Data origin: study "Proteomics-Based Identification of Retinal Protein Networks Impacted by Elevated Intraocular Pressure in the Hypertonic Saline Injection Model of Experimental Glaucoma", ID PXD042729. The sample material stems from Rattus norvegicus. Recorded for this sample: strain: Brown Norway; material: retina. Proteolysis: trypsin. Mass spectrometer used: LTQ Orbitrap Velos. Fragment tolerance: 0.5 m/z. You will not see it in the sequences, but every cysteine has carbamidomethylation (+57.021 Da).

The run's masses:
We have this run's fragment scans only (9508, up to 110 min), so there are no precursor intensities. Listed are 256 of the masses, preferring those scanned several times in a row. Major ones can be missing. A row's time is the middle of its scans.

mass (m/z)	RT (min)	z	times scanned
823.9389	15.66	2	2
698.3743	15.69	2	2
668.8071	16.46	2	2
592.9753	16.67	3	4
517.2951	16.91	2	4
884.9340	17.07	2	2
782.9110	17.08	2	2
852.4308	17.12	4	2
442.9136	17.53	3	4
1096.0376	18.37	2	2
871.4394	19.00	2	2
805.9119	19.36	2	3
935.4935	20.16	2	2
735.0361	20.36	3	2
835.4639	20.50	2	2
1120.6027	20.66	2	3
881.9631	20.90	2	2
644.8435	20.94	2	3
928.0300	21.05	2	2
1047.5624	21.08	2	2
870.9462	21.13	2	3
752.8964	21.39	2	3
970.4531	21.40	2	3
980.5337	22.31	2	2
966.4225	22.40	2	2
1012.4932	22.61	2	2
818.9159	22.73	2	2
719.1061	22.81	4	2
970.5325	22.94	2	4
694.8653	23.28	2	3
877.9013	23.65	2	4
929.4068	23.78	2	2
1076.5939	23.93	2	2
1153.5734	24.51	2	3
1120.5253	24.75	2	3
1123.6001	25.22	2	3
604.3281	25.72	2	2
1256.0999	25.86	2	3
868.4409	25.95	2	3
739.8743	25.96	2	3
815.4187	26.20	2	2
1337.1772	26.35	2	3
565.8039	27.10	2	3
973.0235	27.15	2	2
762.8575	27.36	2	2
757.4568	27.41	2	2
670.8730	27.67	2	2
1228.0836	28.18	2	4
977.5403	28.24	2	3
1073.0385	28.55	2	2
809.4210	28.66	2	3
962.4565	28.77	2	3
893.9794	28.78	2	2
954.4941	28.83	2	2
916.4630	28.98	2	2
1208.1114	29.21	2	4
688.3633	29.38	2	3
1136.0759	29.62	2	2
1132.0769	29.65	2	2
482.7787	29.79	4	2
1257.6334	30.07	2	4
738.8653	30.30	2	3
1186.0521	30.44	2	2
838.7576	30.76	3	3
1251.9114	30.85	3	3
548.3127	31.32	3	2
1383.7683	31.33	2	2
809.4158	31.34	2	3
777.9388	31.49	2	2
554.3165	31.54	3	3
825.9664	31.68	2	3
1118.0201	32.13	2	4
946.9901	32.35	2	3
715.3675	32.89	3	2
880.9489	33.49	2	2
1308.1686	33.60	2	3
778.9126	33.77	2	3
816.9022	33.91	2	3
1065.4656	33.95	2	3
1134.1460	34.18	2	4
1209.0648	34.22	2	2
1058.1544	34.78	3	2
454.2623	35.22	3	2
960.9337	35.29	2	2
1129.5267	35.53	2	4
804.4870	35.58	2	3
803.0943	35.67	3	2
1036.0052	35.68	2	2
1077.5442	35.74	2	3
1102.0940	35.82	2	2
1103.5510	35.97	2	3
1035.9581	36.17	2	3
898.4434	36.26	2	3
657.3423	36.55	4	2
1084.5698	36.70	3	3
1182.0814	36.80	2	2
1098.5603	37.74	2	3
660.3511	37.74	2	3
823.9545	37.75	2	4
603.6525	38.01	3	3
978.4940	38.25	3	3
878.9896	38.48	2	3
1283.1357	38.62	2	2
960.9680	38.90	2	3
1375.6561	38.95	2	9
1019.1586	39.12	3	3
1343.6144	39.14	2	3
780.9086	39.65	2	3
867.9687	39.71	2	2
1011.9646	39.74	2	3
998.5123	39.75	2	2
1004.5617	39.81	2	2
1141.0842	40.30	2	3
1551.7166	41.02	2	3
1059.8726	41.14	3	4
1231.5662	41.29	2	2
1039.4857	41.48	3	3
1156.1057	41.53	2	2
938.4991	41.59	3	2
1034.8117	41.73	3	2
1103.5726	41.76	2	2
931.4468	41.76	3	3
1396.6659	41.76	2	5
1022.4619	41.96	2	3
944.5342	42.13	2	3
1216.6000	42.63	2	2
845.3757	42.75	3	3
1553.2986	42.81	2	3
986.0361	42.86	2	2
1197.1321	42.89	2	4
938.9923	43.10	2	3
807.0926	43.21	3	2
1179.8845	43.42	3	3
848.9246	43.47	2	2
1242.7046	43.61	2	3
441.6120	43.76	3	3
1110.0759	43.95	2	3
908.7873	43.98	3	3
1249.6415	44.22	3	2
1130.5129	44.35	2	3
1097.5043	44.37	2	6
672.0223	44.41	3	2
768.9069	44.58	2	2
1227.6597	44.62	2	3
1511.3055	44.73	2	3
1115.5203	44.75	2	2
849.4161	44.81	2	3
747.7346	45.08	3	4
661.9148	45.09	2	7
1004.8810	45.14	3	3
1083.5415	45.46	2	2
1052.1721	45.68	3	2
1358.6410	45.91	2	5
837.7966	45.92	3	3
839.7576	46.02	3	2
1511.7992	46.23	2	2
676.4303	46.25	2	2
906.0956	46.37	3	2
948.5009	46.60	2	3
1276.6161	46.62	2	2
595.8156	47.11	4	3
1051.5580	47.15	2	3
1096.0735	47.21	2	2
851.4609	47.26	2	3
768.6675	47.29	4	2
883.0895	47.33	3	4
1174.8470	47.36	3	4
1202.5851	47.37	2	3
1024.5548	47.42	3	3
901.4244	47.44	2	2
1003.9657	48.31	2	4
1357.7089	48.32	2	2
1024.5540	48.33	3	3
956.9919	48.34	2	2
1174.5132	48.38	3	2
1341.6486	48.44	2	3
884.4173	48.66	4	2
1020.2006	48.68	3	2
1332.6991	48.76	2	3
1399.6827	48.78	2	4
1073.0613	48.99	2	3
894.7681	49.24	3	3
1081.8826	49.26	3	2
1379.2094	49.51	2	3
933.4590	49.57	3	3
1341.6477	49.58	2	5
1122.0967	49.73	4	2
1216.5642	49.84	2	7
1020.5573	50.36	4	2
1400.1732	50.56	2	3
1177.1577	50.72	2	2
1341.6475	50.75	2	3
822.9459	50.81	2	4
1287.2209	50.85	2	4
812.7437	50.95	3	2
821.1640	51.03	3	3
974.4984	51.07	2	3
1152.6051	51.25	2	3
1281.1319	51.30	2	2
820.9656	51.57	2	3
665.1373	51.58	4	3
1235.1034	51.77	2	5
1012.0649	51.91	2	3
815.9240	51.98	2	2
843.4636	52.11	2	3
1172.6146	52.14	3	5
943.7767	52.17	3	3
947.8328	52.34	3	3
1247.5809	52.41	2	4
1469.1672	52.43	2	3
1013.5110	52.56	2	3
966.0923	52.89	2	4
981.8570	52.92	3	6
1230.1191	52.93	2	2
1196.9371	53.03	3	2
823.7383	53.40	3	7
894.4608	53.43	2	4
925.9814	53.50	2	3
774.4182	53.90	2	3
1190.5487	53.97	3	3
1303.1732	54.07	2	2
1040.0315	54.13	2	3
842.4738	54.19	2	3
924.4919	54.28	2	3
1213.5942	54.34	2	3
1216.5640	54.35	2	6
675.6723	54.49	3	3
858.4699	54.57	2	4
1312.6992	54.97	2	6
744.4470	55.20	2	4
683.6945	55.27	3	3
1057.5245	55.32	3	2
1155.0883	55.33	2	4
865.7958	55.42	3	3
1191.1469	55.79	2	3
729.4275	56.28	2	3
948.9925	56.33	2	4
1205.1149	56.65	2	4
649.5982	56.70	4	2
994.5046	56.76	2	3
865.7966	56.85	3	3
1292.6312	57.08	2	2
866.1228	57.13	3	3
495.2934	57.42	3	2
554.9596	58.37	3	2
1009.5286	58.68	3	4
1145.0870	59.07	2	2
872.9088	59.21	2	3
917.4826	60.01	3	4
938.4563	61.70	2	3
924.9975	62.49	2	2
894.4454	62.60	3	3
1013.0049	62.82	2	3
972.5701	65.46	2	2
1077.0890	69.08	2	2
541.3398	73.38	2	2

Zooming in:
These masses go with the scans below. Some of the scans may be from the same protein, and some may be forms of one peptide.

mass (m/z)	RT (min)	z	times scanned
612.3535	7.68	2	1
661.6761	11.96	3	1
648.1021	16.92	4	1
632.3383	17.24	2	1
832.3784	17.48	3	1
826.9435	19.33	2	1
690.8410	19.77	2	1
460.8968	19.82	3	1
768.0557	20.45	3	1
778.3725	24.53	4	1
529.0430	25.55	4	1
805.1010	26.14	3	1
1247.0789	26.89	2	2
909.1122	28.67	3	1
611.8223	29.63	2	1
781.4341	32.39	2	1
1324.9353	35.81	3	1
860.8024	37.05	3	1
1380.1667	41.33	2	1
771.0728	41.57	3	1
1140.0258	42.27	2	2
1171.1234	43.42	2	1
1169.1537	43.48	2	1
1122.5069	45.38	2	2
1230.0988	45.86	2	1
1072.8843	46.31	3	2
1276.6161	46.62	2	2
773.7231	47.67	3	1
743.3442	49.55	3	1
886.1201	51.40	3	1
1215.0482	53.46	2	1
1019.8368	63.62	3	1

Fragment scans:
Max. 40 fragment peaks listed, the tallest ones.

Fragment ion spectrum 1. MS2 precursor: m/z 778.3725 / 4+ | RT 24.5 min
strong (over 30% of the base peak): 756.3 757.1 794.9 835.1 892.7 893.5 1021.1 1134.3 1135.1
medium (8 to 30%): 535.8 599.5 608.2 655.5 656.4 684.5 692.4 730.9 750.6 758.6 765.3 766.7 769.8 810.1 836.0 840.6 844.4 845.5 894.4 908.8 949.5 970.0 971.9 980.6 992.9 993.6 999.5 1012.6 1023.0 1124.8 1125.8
Matched peaks:
- y7, 840.6
- y14(2+), 835.1
- y15(2+), 892.7
- y16(2+), 949.5
- y17(2+), 992.9
- y18(2+), 1021.1
- y20(2+), 1134.3
- y21(3+), 810.1
- b6, 684.5
- b7, 844.4
- b9(2+), 535.8
- b11(2+), 608.2
- b14(2+), 765.3
Candidate: NQREGVCPEGSIDSAPVKWCALSHQER [99%]
From: Serotransferrin (Tf, P12346)

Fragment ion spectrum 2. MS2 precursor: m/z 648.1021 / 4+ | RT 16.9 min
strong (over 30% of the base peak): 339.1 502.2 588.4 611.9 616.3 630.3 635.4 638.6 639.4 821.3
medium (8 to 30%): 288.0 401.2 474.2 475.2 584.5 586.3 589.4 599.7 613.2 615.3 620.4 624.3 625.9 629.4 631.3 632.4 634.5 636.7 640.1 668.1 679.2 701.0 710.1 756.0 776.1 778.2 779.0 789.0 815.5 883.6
Matched peaks:
- y5, 588.4
- y13(2+), 710.1
- y17(3+), 630.3
- y18(3+), 679.2
- y20(3+), 756.0
- y21(3+), 789.0
- y22(3+), 821.3
- b10(2+), 586.3
- b14(2+), 778.2
- b16(2+), 883.6
- b17(3+), 635.4
- y5 isotope, 589.4
Candidate: KPVTEFATCHLAQAPNHVVVSRK [99%]
From: Serotransferrin (Tf, P12346)

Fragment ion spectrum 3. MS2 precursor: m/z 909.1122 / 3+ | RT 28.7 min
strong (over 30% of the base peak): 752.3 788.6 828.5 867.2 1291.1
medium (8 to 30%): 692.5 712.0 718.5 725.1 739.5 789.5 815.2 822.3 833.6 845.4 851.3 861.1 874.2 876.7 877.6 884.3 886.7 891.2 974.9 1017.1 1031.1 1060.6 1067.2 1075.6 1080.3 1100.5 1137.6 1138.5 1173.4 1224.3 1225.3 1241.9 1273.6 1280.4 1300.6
Matched peaks:
- y10, 1060.6
- y12(2+), 692.5
- y19(2+), 1080.3
- y20(2+), 1137.6
- y21(2+), 1173.4
- y22(2+), 1241.9
- y22(3+), 828.5
- b8, 867.2
- b13(2+), 752.3
- b14(2+), 833.6
- b19(2+), 1075.6
Candidate: KDHADVSNQLYACYAIGKDVQAMK [90%]
From: V-type proton ATPase subunit B, brain isoform (Atp6v1b2, P62815)

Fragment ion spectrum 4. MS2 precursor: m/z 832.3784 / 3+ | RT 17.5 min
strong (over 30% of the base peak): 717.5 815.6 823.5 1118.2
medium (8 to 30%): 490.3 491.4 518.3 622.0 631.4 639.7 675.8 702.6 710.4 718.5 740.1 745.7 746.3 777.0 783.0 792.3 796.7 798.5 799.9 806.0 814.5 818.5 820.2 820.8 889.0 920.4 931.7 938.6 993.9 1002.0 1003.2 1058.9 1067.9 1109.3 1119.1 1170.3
Matched peaks:
- y5, 518.3
- y9, 920.4
- y12(2+), 639.7
- y16(2+), 889.0
- y17(2+), 938.6
- y18(2+), 1003.2
- y19(2+), 1067.9
- y20(2+), 1118.2
- b4, 491.4
Candidate: METEEVKEQINEDTEGDGGEKK [90%]
From: High mobility group nucleosome-binding domain-containing protein 5 (Hmgn5, B4F777)

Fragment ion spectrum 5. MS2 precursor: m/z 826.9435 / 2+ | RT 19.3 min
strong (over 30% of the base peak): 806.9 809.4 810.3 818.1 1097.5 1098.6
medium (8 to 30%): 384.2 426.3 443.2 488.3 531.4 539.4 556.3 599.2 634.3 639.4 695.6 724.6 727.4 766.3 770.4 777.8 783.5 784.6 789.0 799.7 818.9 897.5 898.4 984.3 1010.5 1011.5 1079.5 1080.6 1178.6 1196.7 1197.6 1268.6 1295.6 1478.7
Matched peaks:
- y5, 531.4
- y7, 783.5
- y8, 897.5
- y9, 1010.5
- y10, 1097.5
- y11, 1196.7
- y11(2+), 599.2
- y12(2+), 634.3
- y14(2+), 727.4
- y15(2+), 770.4
- b6, 556.3
- b15, 1478.7
- y10-H2O, 1079.5
- y11-H2O, 1178.6
- b6-NH3, 539.4
- p-H2O(2+), 818.1
- y11 isotope, 1197.6
Candidate: ISNAAVSINDHTALAR [99%]
From: Trifunctional purine biosynthetic protein adenosine-3 (Gart, A6JLG8)

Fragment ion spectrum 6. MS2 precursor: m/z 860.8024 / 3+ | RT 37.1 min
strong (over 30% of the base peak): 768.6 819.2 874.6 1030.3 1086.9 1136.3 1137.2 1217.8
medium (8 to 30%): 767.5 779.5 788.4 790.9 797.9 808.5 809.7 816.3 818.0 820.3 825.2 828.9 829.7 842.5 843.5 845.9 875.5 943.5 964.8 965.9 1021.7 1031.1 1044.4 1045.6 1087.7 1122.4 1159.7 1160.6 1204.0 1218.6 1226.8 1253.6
Matched peaks:
- y10, 1160.6
- y14(2+), 819.2
- b10, 943.5
- b15(2+), 768.6
- b16(2+), 818.0
- b17(2+), 874.6
- b20(2+), 1030.3
- b21(2+), 1086.9
- b22(2+), 1136.3
- b23(2+), 1217.8
Candidate: IRASNTGAGDRFSSDVLPTLLVYK [90%]
From: Phosducin (Pdc, P20942)

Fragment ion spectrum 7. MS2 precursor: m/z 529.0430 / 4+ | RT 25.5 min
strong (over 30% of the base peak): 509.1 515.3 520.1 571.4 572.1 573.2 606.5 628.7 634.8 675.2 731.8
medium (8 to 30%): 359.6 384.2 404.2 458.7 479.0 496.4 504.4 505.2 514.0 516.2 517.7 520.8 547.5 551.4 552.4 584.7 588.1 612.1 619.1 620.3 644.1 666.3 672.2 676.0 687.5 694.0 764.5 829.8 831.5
Matched peaks:
- y3, 404.2
- y4, 551.4
- y13(3+), 515.3
- y14(2+), 829.8
- y16(3+), 634.8
- b5, 571.4
- b12(2+), 675.2
- b13(2+), 731.8
Candidate: VIDKDGIHNLENITFTKR [99%]
From: Proteasome subunit beta type-2 (Psmb2, P40307)

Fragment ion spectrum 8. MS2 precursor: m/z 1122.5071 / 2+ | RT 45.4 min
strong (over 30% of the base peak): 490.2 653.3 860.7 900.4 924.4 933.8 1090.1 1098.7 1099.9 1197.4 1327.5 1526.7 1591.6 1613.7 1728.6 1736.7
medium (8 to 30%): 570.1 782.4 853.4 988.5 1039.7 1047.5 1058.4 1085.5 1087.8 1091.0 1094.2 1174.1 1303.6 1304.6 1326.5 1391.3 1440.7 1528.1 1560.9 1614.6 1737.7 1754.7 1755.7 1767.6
Matched peaks:
- y4, 490.2
- y5, 653.3
- y6, 782.4
- y7, 853.4
- y8, 924.4
- y10, 1197.4
- y11, 1326.5
- y13, 1526.7
- y14, 1613.7
- y19(2+), 1094.2
- b10, 1047.5
- b15, 1591.6
- b16, 1754.7
- b9-H2O, 900.4
- b12-NH3, 1303.6
- b16-H2O, 1736.7
- y14 isotope, 1614.6
- b16 isotope, 1755.7
Candidate: GCDALNSSLECLAAEYPM(+15.99)VK [99%]
From: Phosducin (Pdc, P20942)

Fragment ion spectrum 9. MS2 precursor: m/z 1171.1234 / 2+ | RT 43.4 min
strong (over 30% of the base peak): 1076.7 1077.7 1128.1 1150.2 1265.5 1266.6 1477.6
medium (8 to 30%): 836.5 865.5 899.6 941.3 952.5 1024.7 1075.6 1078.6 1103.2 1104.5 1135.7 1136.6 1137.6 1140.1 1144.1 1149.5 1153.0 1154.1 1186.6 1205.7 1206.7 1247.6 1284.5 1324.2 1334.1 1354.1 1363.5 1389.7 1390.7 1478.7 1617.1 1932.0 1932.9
Matched peaks:
- y8, 952.5
- y10, 1136.6
- y11, 1265.5
- y13, 1477.6
- y17, 1932.0
- b10, 1076.7
- b11, 1205.7
- b13, 1389.7
- y11-H2O, 1247.6
- a8, 836.5
- b10 isotope, 1077.7
- y10 isotope, 1137.6
- y11 isotope, 1266.6
- y13 isotope, 1478.7
Candidate: GRPVPMLIPDELAPTYSLDTR [90%]
From: Echinoderm microtubule-associated protein-like 2 (Eml2, Q6P6T4)

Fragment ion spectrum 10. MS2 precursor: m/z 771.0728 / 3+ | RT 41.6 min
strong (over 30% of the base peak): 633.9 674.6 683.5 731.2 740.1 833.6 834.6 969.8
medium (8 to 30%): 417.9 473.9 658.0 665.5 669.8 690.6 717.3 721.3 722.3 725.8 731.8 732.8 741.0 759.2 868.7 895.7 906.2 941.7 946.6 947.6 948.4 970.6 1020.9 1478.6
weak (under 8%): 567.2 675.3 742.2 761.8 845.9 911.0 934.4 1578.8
Compared with scan 6, this peptide measures about 269.19 Da lighter. Shifted by that mass, divided by the ion's charge: scan 6's b15(2+) to 633.9 (b13(2+) here), b16(2+) to 683.5 (b14(2+) here), b17(2+) to 740.1 (b15(2+) here), b20(2+) to 895.7 (b18(2+) here).
Matched peaks:
- y7, 833.6
- y8, 946.6
- y8(2+), 473.9
- y18(2+), 969.8
- b13(2+), 633.9
- b14(2+), 683.5
- b15, 1478.6
- b15(2+), 740.1
- b18(2+), 895.7
- b12-H2O(2+), 567.2
- b15-H2O(2+), 731.2
- y7 isotope, 834.6
Candidate: ASNTGAGDRFSSDVLPTLLVYK [90%]
From: Phosducin (Pdc, P20942)

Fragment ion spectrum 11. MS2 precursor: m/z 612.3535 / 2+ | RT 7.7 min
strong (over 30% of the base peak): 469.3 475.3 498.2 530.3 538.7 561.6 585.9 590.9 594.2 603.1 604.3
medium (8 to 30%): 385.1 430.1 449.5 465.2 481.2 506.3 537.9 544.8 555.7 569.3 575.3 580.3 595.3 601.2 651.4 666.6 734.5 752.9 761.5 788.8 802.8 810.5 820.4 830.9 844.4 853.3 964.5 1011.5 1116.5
Matched peaks: none made
Candidate: no confident match

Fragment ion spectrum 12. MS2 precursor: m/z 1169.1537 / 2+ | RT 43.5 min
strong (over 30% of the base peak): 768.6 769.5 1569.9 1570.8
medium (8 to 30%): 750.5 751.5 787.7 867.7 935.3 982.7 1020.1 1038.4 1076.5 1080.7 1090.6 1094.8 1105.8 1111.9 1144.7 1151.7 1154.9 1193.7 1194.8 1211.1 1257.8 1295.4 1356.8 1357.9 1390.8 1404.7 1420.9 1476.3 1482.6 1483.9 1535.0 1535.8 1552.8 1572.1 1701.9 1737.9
Matched peaks:
- y7, 768.6
- y10, 1080.7
- y11, 1193.7
- y13, 1420.9
- y19(2+), 1076.5
- b10, 1144.7
- b11, 1257.8
- b12, 1356.8
- b14, 1569.9
- b18(2+), 982.7
- y7-H2O, 750.5
- y7-NH3, 751.5
- y7 isotope, 769.5
- b12 isotope, 1357.9
- b14 isotope, 1570.8
Candidate: GEINFKDIQVIVNVPPTVQAR [90%]
From: Neural cell adhesion molecule 1 (Ncam1, P13596)

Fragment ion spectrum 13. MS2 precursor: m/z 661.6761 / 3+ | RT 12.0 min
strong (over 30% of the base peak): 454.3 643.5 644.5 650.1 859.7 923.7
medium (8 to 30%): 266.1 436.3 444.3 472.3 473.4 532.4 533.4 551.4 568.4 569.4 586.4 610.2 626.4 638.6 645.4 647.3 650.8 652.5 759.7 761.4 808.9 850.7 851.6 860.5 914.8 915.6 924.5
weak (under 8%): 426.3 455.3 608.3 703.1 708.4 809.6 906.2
Matched peaks:
- y6, 647.3
- y7, 761.4
- y12(2+), 638.6
- y13(2+), 703.1
- y14(2+), 759.7
- y15(2+), 808.9
- y16(2+), 859.7
- y17(2+), 923.7
- b2, 266.1
- b6, 708.4
- a5, 551.4
Candidate: HQTVLENTNGKNTAAWAK [99%]
From: Serotransferrin (Tf, P12346)

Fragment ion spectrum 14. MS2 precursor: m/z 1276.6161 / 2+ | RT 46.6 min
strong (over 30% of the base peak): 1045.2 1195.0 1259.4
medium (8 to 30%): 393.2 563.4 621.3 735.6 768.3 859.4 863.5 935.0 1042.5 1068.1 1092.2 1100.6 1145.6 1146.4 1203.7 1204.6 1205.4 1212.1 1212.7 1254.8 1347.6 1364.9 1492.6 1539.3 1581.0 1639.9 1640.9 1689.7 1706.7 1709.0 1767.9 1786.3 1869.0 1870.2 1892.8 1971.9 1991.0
Matched peaks:
- y3, 393.2
- y5, 563.4
- y7, 735.6
- y8, 863.5
- y12, 1364.9
- y13, 1492.6
- y14, 1639.9
- y16, 1767.9
- y17, 1869.0
- y17(2+), 935.0
- y22(2+), 1212.1
- b15, 1689.7
- y12-NH3, 1347.6
- b7-NH3, 768.3
- b10-H2O, 1042.5
- b18-H2O, 1971.9
- y19(2+) or b19(2+), 1045.2
- b22-H2O(2+) or b22-NH3(2+), 1195.0
Candidate: EGYNGYTGAFQCLVEKGDVAFVK [99%]
From: Serotransferrin (Tf, P12346)

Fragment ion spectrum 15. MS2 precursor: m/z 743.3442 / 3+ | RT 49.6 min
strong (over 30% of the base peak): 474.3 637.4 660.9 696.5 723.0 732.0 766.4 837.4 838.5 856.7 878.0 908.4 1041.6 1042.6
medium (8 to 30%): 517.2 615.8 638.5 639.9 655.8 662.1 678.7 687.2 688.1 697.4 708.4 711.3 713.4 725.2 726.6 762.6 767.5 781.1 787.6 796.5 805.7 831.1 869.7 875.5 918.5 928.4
Relative to scan 8, the neutral mass is about 15.99 Da lighter. Shifted by that mass: that scan's y4 to 474.3, y5 to 637.4, y6 to 766.4, y7 to 837.4, y8 to 908.4.
Matched peaks:
- y4, 474.3
- y5, 637.4
- y6, 766.4
- y7, 837.4
- y8, 908.4
- y11(2+), 655.8
- y15(2+), 856.7
- b5, 517.2
- b9, 918.5
- b12(2+), 660.9
- b13(2+), 696.5
- b14(2+), 732.0
- b15(2+), 796.5
- b16(2+), 878.0
- b19(2+), 1041.6
- b14-H2O(2+), 723.0
- b15-H2O(2+), 787.6
- y5 isotope, 638.5
- y6 isotope, 767.5
- y7 isotope, 838.5
Candidate: GCDALNSSLECLAAEYPMVK [90%]
From: Phosducin (Pdc, P20942)

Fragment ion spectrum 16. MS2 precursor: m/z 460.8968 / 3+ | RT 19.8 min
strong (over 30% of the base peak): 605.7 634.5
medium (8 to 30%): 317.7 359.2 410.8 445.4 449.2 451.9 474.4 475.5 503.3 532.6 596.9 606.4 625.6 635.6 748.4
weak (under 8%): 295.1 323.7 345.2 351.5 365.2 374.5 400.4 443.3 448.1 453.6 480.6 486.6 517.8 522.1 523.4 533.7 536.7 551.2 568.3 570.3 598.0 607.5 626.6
Matched peaks:
- y3, 359.2
- y5(2+), 317.7
- y9(2+), 532.6
- y10(2+), 605.7
- b7(2+), 374.5
- y10-H2O(2+), 596.9
- y11-H2O(2+), 625.6
- b8-H2O(2+) or y8-H2O(2+), 445.4
- y4 or b4, 474.4
- y5 or y11(2+), 634.5
Candidate: LGFRDGTCDALR [99%]
From: Rhodopsin kinase GRK1 (Grk1, Q63651)

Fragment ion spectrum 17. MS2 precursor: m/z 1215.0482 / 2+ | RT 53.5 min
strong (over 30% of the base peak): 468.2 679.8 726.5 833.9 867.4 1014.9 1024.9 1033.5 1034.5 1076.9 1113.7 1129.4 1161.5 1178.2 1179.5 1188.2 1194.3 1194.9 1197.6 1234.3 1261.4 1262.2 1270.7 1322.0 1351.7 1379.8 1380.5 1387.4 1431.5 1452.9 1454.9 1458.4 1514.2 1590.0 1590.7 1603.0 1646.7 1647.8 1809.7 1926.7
Matched peaks:
- y8, 1033.5
- y9, 1161.5
- y14, 1646.7
- y15, 1809.7
- y18(2+), 1076.9
- b16, 1926.7
- y14 isotope, 1647.8
Candidate: NYVDQYSEVAVQMMMHMQPK [90%]
From: Prosaposin (Psap, P10960)

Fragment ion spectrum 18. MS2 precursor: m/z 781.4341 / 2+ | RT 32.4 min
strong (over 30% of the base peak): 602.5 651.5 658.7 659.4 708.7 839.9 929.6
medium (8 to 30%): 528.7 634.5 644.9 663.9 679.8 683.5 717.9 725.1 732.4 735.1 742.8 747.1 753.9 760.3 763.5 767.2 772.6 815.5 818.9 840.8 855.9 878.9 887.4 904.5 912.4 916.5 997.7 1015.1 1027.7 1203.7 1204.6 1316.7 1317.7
Matched peaks:
- y6, 732.4
- y10(2+), 651.5
- y11(2+), 725.1
- b5, 683.5
- b9, 1203.7
- b9(2+), 602.5
- b10, 1316.7
- b11(2+), 708.7
- p-H2O(2+), 772.6
- b9 isotope, 1204.6
Candidate: IFHERFPFELVK [85%] or IFHERFPFEIVK [15%]
From: Dynamin-1 (Dnm1, P21575) (or a close relative)

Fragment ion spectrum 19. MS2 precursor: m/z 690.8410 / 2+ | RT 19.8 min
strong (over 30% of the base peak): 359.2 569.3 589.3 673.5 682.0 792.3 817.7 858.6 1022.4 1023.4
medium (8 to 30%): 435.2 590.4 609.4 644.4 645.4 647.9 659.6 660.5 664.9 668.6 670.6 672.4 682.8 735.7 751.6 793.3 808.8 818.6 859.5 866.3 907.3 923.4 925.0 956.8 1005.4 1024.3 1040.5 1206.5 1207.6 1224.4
Matched peaks:
- y3, 359.2
- y7, 792.3
- b5, 589.3
- b9, 1022.4
- b11, 1206.5
- b9-NH3, 1005.4
- y8 or b8, 907.3
- p-H2O(2+), 682.0
- b5 isotope, 590.4
- y7 isotope, 793.3
- b9 isotope, 1023.4
Candidate: LGFRDGTCDALR [90%]
From: Rhodopsin kinase GRK1 (Grk1, Q63651)

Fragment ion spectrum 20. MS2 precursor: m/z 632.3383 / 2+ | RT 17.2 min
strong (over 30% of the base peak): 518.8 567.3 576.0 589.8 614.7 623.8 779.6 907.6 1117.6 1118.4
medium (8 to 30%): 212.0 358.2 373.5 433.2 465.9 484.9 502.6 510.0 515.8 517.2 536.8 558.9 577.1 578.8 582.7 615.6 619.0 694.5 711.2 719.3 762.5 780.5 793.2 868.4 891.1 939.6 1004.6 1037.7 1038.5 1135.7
Matched peaks: none made
Candidate: none found

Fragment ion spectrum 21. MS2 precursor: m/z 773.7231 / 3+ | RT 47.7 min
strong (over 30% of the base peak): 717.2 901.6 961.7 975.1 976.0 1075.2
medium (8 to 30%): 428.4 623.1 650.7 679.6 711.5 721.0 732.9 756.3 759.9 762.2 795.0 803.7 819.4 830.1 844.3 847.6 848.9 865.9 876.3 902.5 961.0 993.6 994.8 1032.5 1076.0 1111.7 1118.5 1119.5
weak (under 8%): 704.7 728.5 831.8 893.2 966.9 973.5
Matched peaks:
- y11(2+), 679.6
- y14(2+), 844.3
- y15(2+), 901.6
- y16(2+), 975.1
- y16(3+), 650.7
- y18(2+), 1075.2
- y18(3+), 717.2
- y15-NH3(2+), 893.2
- y10(2+) or y5, 623.1
Candidate: VASLFDSNQICDKAFAYLTR [90%]
From: RCG25289 (Epm2aip1, A6I3J2)

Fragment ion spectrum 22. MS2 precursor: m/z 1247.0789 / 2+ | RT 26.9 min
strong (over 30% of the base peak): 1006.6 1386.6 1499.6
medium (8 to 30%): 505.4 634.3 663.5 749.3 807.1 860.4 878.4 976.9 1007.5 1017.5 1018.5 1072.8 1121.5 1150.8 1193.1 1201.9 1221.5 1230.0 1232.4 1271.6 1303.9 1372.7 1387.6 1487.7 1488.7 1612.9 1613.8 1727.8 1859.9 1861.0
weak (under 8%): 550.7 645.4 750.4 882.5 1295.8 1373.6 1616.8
Matched peaks:
- y4, 505.4
- y5, 634.3
- y6, 749.3
- y7, 878.4
- y8, 1006.6
- y9, 1121.5
- y11, 1386.6
- y12, 1499.6
- y13, 1612.9
- y13(2+), 807.1
- y16(2+), 1017.5
- b11, 1372.7
- b12, 1487.7
- b15, 1859.9
- y7-H2O, 860.4
- b14-NH3, 1727.8
- y8 isotope, 1007.5
- b11 isotope, 1373.6
- y11 isotope, 1387.6
- b12 isotope, 1488.7
- y13 isotope, 1613.8
- b15 isotope, 1861.0
Candidate: MSIQEYELIHQDKEDEGCLR [99%]
From: Phosducin (Pdc, P20942)

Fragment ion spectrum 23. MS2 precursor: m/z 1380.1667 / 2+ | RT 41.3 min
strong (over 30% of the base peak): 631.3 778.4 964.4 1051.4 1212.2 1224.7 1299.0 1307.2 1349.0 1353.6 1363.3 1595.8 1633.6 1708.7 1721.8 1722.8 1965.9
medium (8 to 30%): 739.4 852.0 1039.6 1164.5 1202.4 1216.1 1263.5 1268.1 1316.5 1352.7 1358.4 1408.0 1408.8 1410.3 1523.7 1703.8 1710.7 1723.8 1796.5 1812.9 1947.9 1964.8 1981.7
Matched peaks:
- y6, 631.3
- y7, 778.4
- y8, 964.4
- y9, 1051.4
- y10, 1164.5
- y15, 1721.8
- y18, 1964.8
- b12, 1352.7
- b14, 1595.8
- b15, 1708.7
- y15-H2O, 1703.8
- y18-NH3, 1947.9
- y15 isotope, 1722.8
- y18 isotope, 1965.9
Candidate: FFLCQVAGDAKDKDISWFSPNGEK [90%]
From: Neural cell adhesion molecule 1 (Ncam1, P13596)

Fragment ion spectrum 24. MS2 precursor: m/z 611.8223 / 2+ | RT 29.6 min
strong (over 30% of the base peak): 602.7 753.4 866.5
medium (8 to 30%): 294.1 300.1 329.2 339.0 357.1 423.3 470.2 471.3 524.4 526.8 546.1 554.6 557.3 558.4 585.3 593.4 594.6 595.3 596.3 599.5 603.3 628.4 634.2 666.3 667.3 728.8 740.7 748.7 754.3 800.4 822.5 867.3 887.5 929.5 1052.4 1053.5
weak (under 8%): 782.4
Matched peaks:
- y2, 294.1
- y3, 423.3
- y4, 524.4
- y5, 595.3
- y6, 666.3
- y7, 753.4
- y8, 866.5
- y10(2+), 526.8
- b4, 357.1
- b5, 470.2
- b6, 557.3
- b7, 628.4
- b9, 800.4
- b10, 929.5
- b9-H2O, 782.4
- a4, 329.2
- p-H2O(2+), 602.7
- y5 isotope, 596.3
- y6 isotope, 667.3
- y7 isotope, 754.3
- y8 isotope, 867.3
Candidate: GLGEISAATEFK [99%]
From: Neural cell adhesion molecule 1 (Ncam1, P13596)

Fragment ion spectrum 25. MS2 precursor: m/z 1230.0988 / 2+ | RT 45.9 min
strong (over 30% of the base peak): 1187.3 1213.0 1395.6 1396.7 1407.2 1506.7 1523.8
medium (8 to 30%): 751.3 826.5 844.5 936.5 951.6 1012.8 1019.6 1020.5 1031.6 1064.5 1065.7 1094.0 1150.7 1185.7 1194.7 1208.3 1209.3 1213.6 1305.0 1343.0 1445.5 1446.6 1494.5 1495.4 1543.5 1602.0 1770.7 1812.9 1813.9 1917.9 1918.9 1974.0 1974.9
Matched peaks:
- y8, 951.6
- y12, 1395.6
- y13, 1523.8
- y17, 1974.0
- b8, 936.5
- b9, 1064.5
- y13-NH3, 1506.7
- b9 isotope, 1065.7
- y12 isotope, 1396.7
- y17 isotope, 1974.9
Candidate: WGNKGFFVQPTVFSNVTDEMR [90%]
From: Aldehyde dehydrogenase 1A1 (Aldh1a1, P51647) (or a close relative)

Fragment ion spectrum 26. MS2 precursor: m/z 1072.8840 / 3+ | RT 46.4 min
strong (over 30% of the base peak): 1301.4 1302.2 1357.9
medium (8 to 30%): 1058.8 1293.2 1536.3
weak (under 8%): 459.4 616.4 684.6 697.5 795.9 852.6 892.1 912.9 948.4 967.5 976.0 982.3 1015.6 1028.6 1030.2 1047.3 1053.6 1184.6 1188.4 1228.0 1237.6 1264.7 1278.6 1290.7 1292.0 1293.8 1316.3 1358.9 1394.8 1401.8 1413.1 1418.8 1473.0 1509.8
Matched peaks:
- y11, 1290.7
- y13, 1418.8
- y18(2+), 1058.8
- y21(2+), 1188.4
- y23(2+), 1301.4
- y24(2+), 1357.9
- b5, 616.4
- b11, 1264.7
- b12(2+), 697.5
- b18(2+), 1028.6
Candidate: CLTKLPEGTTYEEYLGAEYLQAVGNIRK [90%]
From: Serotransferrin (Tf, P12346)

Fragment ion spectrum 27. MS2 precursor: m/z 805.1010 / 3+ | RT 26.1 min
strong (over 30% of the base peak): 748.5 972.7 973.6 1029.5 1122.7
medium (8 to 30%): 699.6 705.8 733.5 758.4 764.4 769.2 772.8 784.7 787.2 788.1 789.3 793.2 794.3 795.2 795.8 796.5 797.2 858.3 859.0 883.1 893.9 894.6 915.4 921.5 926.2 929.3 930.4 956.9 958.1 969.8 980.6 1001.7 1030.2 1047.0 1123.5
Matched peaks:
- y9, 980.6
- y15(2+), 858.3
- y18(2+), 972.7
- y19(2+), 1029.5
- y21(3+), 748.5
- b18(2+), 958.1
- y16(2+) or b17(2+), 893.9
- b10 or y17(2+), 929.3
Candidate: GLGEISAATEFKTQPVREPSAPK [90%]
From: Neural cell adhesion molecule 1 (Ncam1, P13596)

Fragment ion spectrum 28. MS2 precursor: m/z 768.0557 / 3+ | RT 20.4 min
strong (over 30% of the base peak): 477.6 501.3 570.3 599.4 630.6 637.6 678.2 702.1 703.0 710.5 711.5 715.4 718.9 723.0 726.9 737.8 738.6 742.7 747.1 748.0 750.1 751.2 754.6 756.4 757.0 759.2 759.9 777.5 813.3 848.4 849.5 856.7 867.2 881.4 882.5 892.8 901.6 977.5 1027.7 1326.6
Matched peaks:
- y5, 501.3
- y7, 777.5
- y8, 848.4
- y14(2+), 711.5
- y17(2+), 867.2
- b6, 570.3
- b9, 881.4
- b13(2+), 599.4
- b14, 1326.6
- b18(2+), 901.6
- y8 isotope, 849.5
- b9 isotope, 882.5
Candidate: GGARVEPVDASGTEKAFEPATGR [90%]
From: 4-trimethylaminobutyraldehyde dehydrogenase (Aldh9a1, Q9JLJ3)

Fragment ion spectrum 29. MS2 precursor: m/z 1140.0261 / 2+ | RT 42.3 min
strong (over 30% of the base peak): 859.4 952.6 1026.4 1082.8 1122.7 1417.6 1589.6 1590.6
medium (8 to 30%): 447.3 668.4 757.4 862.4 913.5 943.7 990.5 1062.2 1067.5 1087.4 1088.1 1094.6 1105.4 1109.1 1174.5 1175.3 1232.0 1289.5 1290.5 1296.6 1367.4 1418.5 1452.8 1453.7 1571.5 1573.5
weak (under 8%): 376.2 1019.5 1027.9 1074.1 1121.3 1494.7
Matched peaks:
- y7, 913.5
- y9, 1174.5
- y10, 1289.5
- y11, 1417.6
- y13, 1589.6
- y14(2+), 859.4
- y15(2+), 952.6
- y16(2+), 1026.4
- y17(2+), 1082.8
- b3, 376.2
- b7, 862.4
- b8, 990.5
- b9, 1105.4
- b9-H2O, 1087.4
- y10 isotope, 1290.5
- y11 isotope, 1418.5
- y13 isotope, 1590.6
Candidate: DLFWKGDKDCTGNFCLFR [99%]
From: Serotransferrin (Tf, P12346)

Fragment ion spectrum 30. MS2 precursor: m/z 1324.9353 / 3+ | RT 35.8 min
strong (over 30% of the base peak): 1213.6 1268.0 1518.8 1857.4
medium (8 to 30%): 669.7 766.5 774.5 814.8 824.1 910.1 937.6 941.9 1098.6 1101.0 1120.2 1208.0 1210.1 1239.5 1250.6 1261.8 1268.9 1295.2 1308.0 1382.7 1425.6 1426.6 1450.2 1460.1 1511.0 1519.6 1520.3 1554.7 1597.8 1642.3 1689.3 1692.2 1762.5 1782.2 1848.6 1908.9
Matched peaks:
- y19(2+), 1101.0
- y26(2+), 1425.6
- y27(2+), 1518.8
- y28(2+), 1554.7
- y29(2+), 1597.8
- y32(3+), 1213.6
- y33(3+), 1268.0
- b8, 937.6
- b22(2+), 1208.0
- a11, 1239.5
Candidate: GDYPCWSAWSGSSGHHSNQLLSFRPVLCANHSDSR [60%]
From: Beta-crystallin A2 (Cryba2, F7ET28), if the peptide is right

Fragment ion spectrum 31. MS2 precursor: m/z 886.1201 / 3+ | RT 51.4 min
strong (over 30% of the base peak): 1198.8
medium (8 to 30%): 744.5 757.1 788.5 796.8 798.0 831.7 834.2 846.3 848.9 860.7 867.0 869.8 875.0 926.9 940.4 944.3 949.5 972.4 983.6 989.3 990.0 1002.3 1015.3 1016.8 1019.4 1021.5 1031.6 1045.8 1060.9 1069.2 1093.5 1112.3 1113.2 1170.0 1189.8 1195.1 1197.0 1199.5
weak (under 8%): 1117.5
Matched peaks:
- y8, 1031.6
- y16(2+), 940.4
- y17(2+), 989.3
- y18(2+), 1069.2
- y20(2+), 1170.0
- y21(2+), 1198.8
Candidate: LFGDSCPVTLSSFLTPERLPYEK [90%]
From: Alpha-mannosidase 2C1 (Man2c1, P21139)

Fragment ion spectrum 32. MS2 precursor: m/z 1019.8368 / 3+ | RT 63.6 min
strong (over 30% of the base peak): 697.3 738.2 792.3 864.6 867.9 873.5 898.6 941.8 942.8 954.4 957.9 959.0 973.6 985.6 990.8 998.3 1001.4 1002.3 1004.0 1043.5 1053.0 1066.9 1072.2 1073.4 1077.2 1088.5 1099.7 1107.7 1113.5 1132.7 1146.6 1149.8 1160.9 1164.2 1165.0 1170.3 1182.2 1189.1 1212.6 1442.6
Matched peaks:
- y7, 792.3
- y17(2+), 985.6
- y18(2+), 1043.5
- y19(2+), 1099.7
- b7, 697.3
- b9, 973.6
- b10, 1088.5
- b19(2+), 1077.2
- b26(2+), 1442.6
Candidate: AQAILAEYLDPQGTLFCNFLDQGM(+15.99)VAR [60%]
From: Rhodopsin kinase GRK1 (Grk1, Q63651), if the peptide is right

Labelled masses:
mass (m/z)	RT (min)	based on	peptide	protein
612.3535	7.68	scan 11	no label	-
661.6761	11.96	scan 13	HQTVLENTNGKNTAAWAK	Tf
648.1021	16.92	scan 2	KPVTEFATCHLAQAPNHVVVSRK	Tf
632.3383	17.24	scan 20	no label	-
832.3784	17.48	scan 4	METEEVKEQINEDTEGDGGEKK	Hmgn5
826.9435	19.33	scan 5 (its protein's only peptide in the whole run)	ISNAAVSINDHTALAR	Gart (rests on one peptide)
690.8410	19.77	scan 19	LGFRDGTCDALR	Grk1
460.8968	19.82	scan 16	LGFRDGTCDALR	Grk1
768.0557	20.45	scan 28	GGARVEPVDASGTEKAFEPATGR	Aldh9a1
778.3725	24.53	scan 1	NQREGVCPEGSIDSAPVKWCALSHQER	Tf
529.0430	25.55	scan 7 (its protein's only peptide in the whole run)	VIDKDGIHNLENITFTKR	Psmb2 (rests on one peptide)
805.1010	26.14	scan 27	GLGEISAATEFKTQPVREPSAPK	Ncam1
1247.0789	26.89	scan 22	MSIQEYELIHQDKEDEGCLR	Pdc
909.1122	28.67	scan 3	KDHADVSNQLYACYAIGKDVQAMK	Atp6v1b2
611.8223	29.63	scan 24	GLGEISAATEFK	Ncam1
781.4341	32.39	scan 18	IFHERFPFELVK	Dnm1 (or a close relative)
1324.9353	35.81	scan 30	GDYPCWSAWSGSSGHHSNQLLSFRPVLCANHSDSR (uncertain)	Cryba2, if the peptide is right
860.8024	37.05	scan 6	IRASNTGAGDRFSSDVLPTLLVYK	Pdc
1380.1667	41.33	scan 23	FFLCQVAGDAKDKDISWFSPNGEK	Ncam1
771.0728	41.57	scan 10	ASNTGAGDRFSSDVLPTLLVYK	Pdc
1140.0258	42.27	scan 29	DLFWKGDKDCTGNFCLFR	Tf
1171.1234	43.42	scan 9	GRPVPMLIPDELAPTYSLDTR	Eml2
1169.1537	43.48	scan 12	GEINFKDIQVIVNVPPTVQAR	Ncam1
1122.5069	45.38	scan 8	GCDALNSSLECLAAEYPM(+15.99)VK	Pdc
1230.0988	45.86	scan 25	WGNKGFFVQPTVFSNVTDEMR	Aldh1a1 (or a close relative)
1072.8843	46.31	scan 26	CLTKLPEGTTYEEYLGAEYLQAVGNIRK	Tf
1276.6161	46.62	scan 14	EGYNGYTGAFQCLVEKGDVAFVK	Tf
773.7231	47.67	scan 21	VASLFDSNQICDKAFAYLTR	Epm2aip1
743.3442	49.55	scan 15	GCDALNSSLECLAAEYPMVK	Pdc
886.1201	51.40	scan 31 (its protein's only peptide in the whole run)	LFGDSCPVTLSSFLTPERLPYEK	Man2c1 (rests on one peptide)
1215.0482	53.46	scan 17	NYVDQYSEVAVQMMMHMQPK	Psap
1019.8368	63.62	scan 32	AQAILAEYLDPQGTLFCNFLDQGM(+15.99)VAR (uncertain)	Grk1, if the peptide is right

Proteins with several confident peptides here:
- Scans 1, 2, 13, 14, 26 and 29: 6 peptides of Serotransferrin (Tf, P12346). These scans cover residues 344-370, 531-571, 588-610, 625-642 and 656-683 of its 698 residues.
- Scans 6, 8, 10, 15 and 22: 4 peptides of Phosducin (Pdc, P20942). These scans cover residues 72-91, 147-166 and 170-193 of its 246 residues.
- Scans 12, 23, 24 and 27: 4 peptides of Neural cell adhesion molecule 1 (Ncam1, P13596). These scans cover residues 38-61, 197-217 and 594-616 of its 858 residues.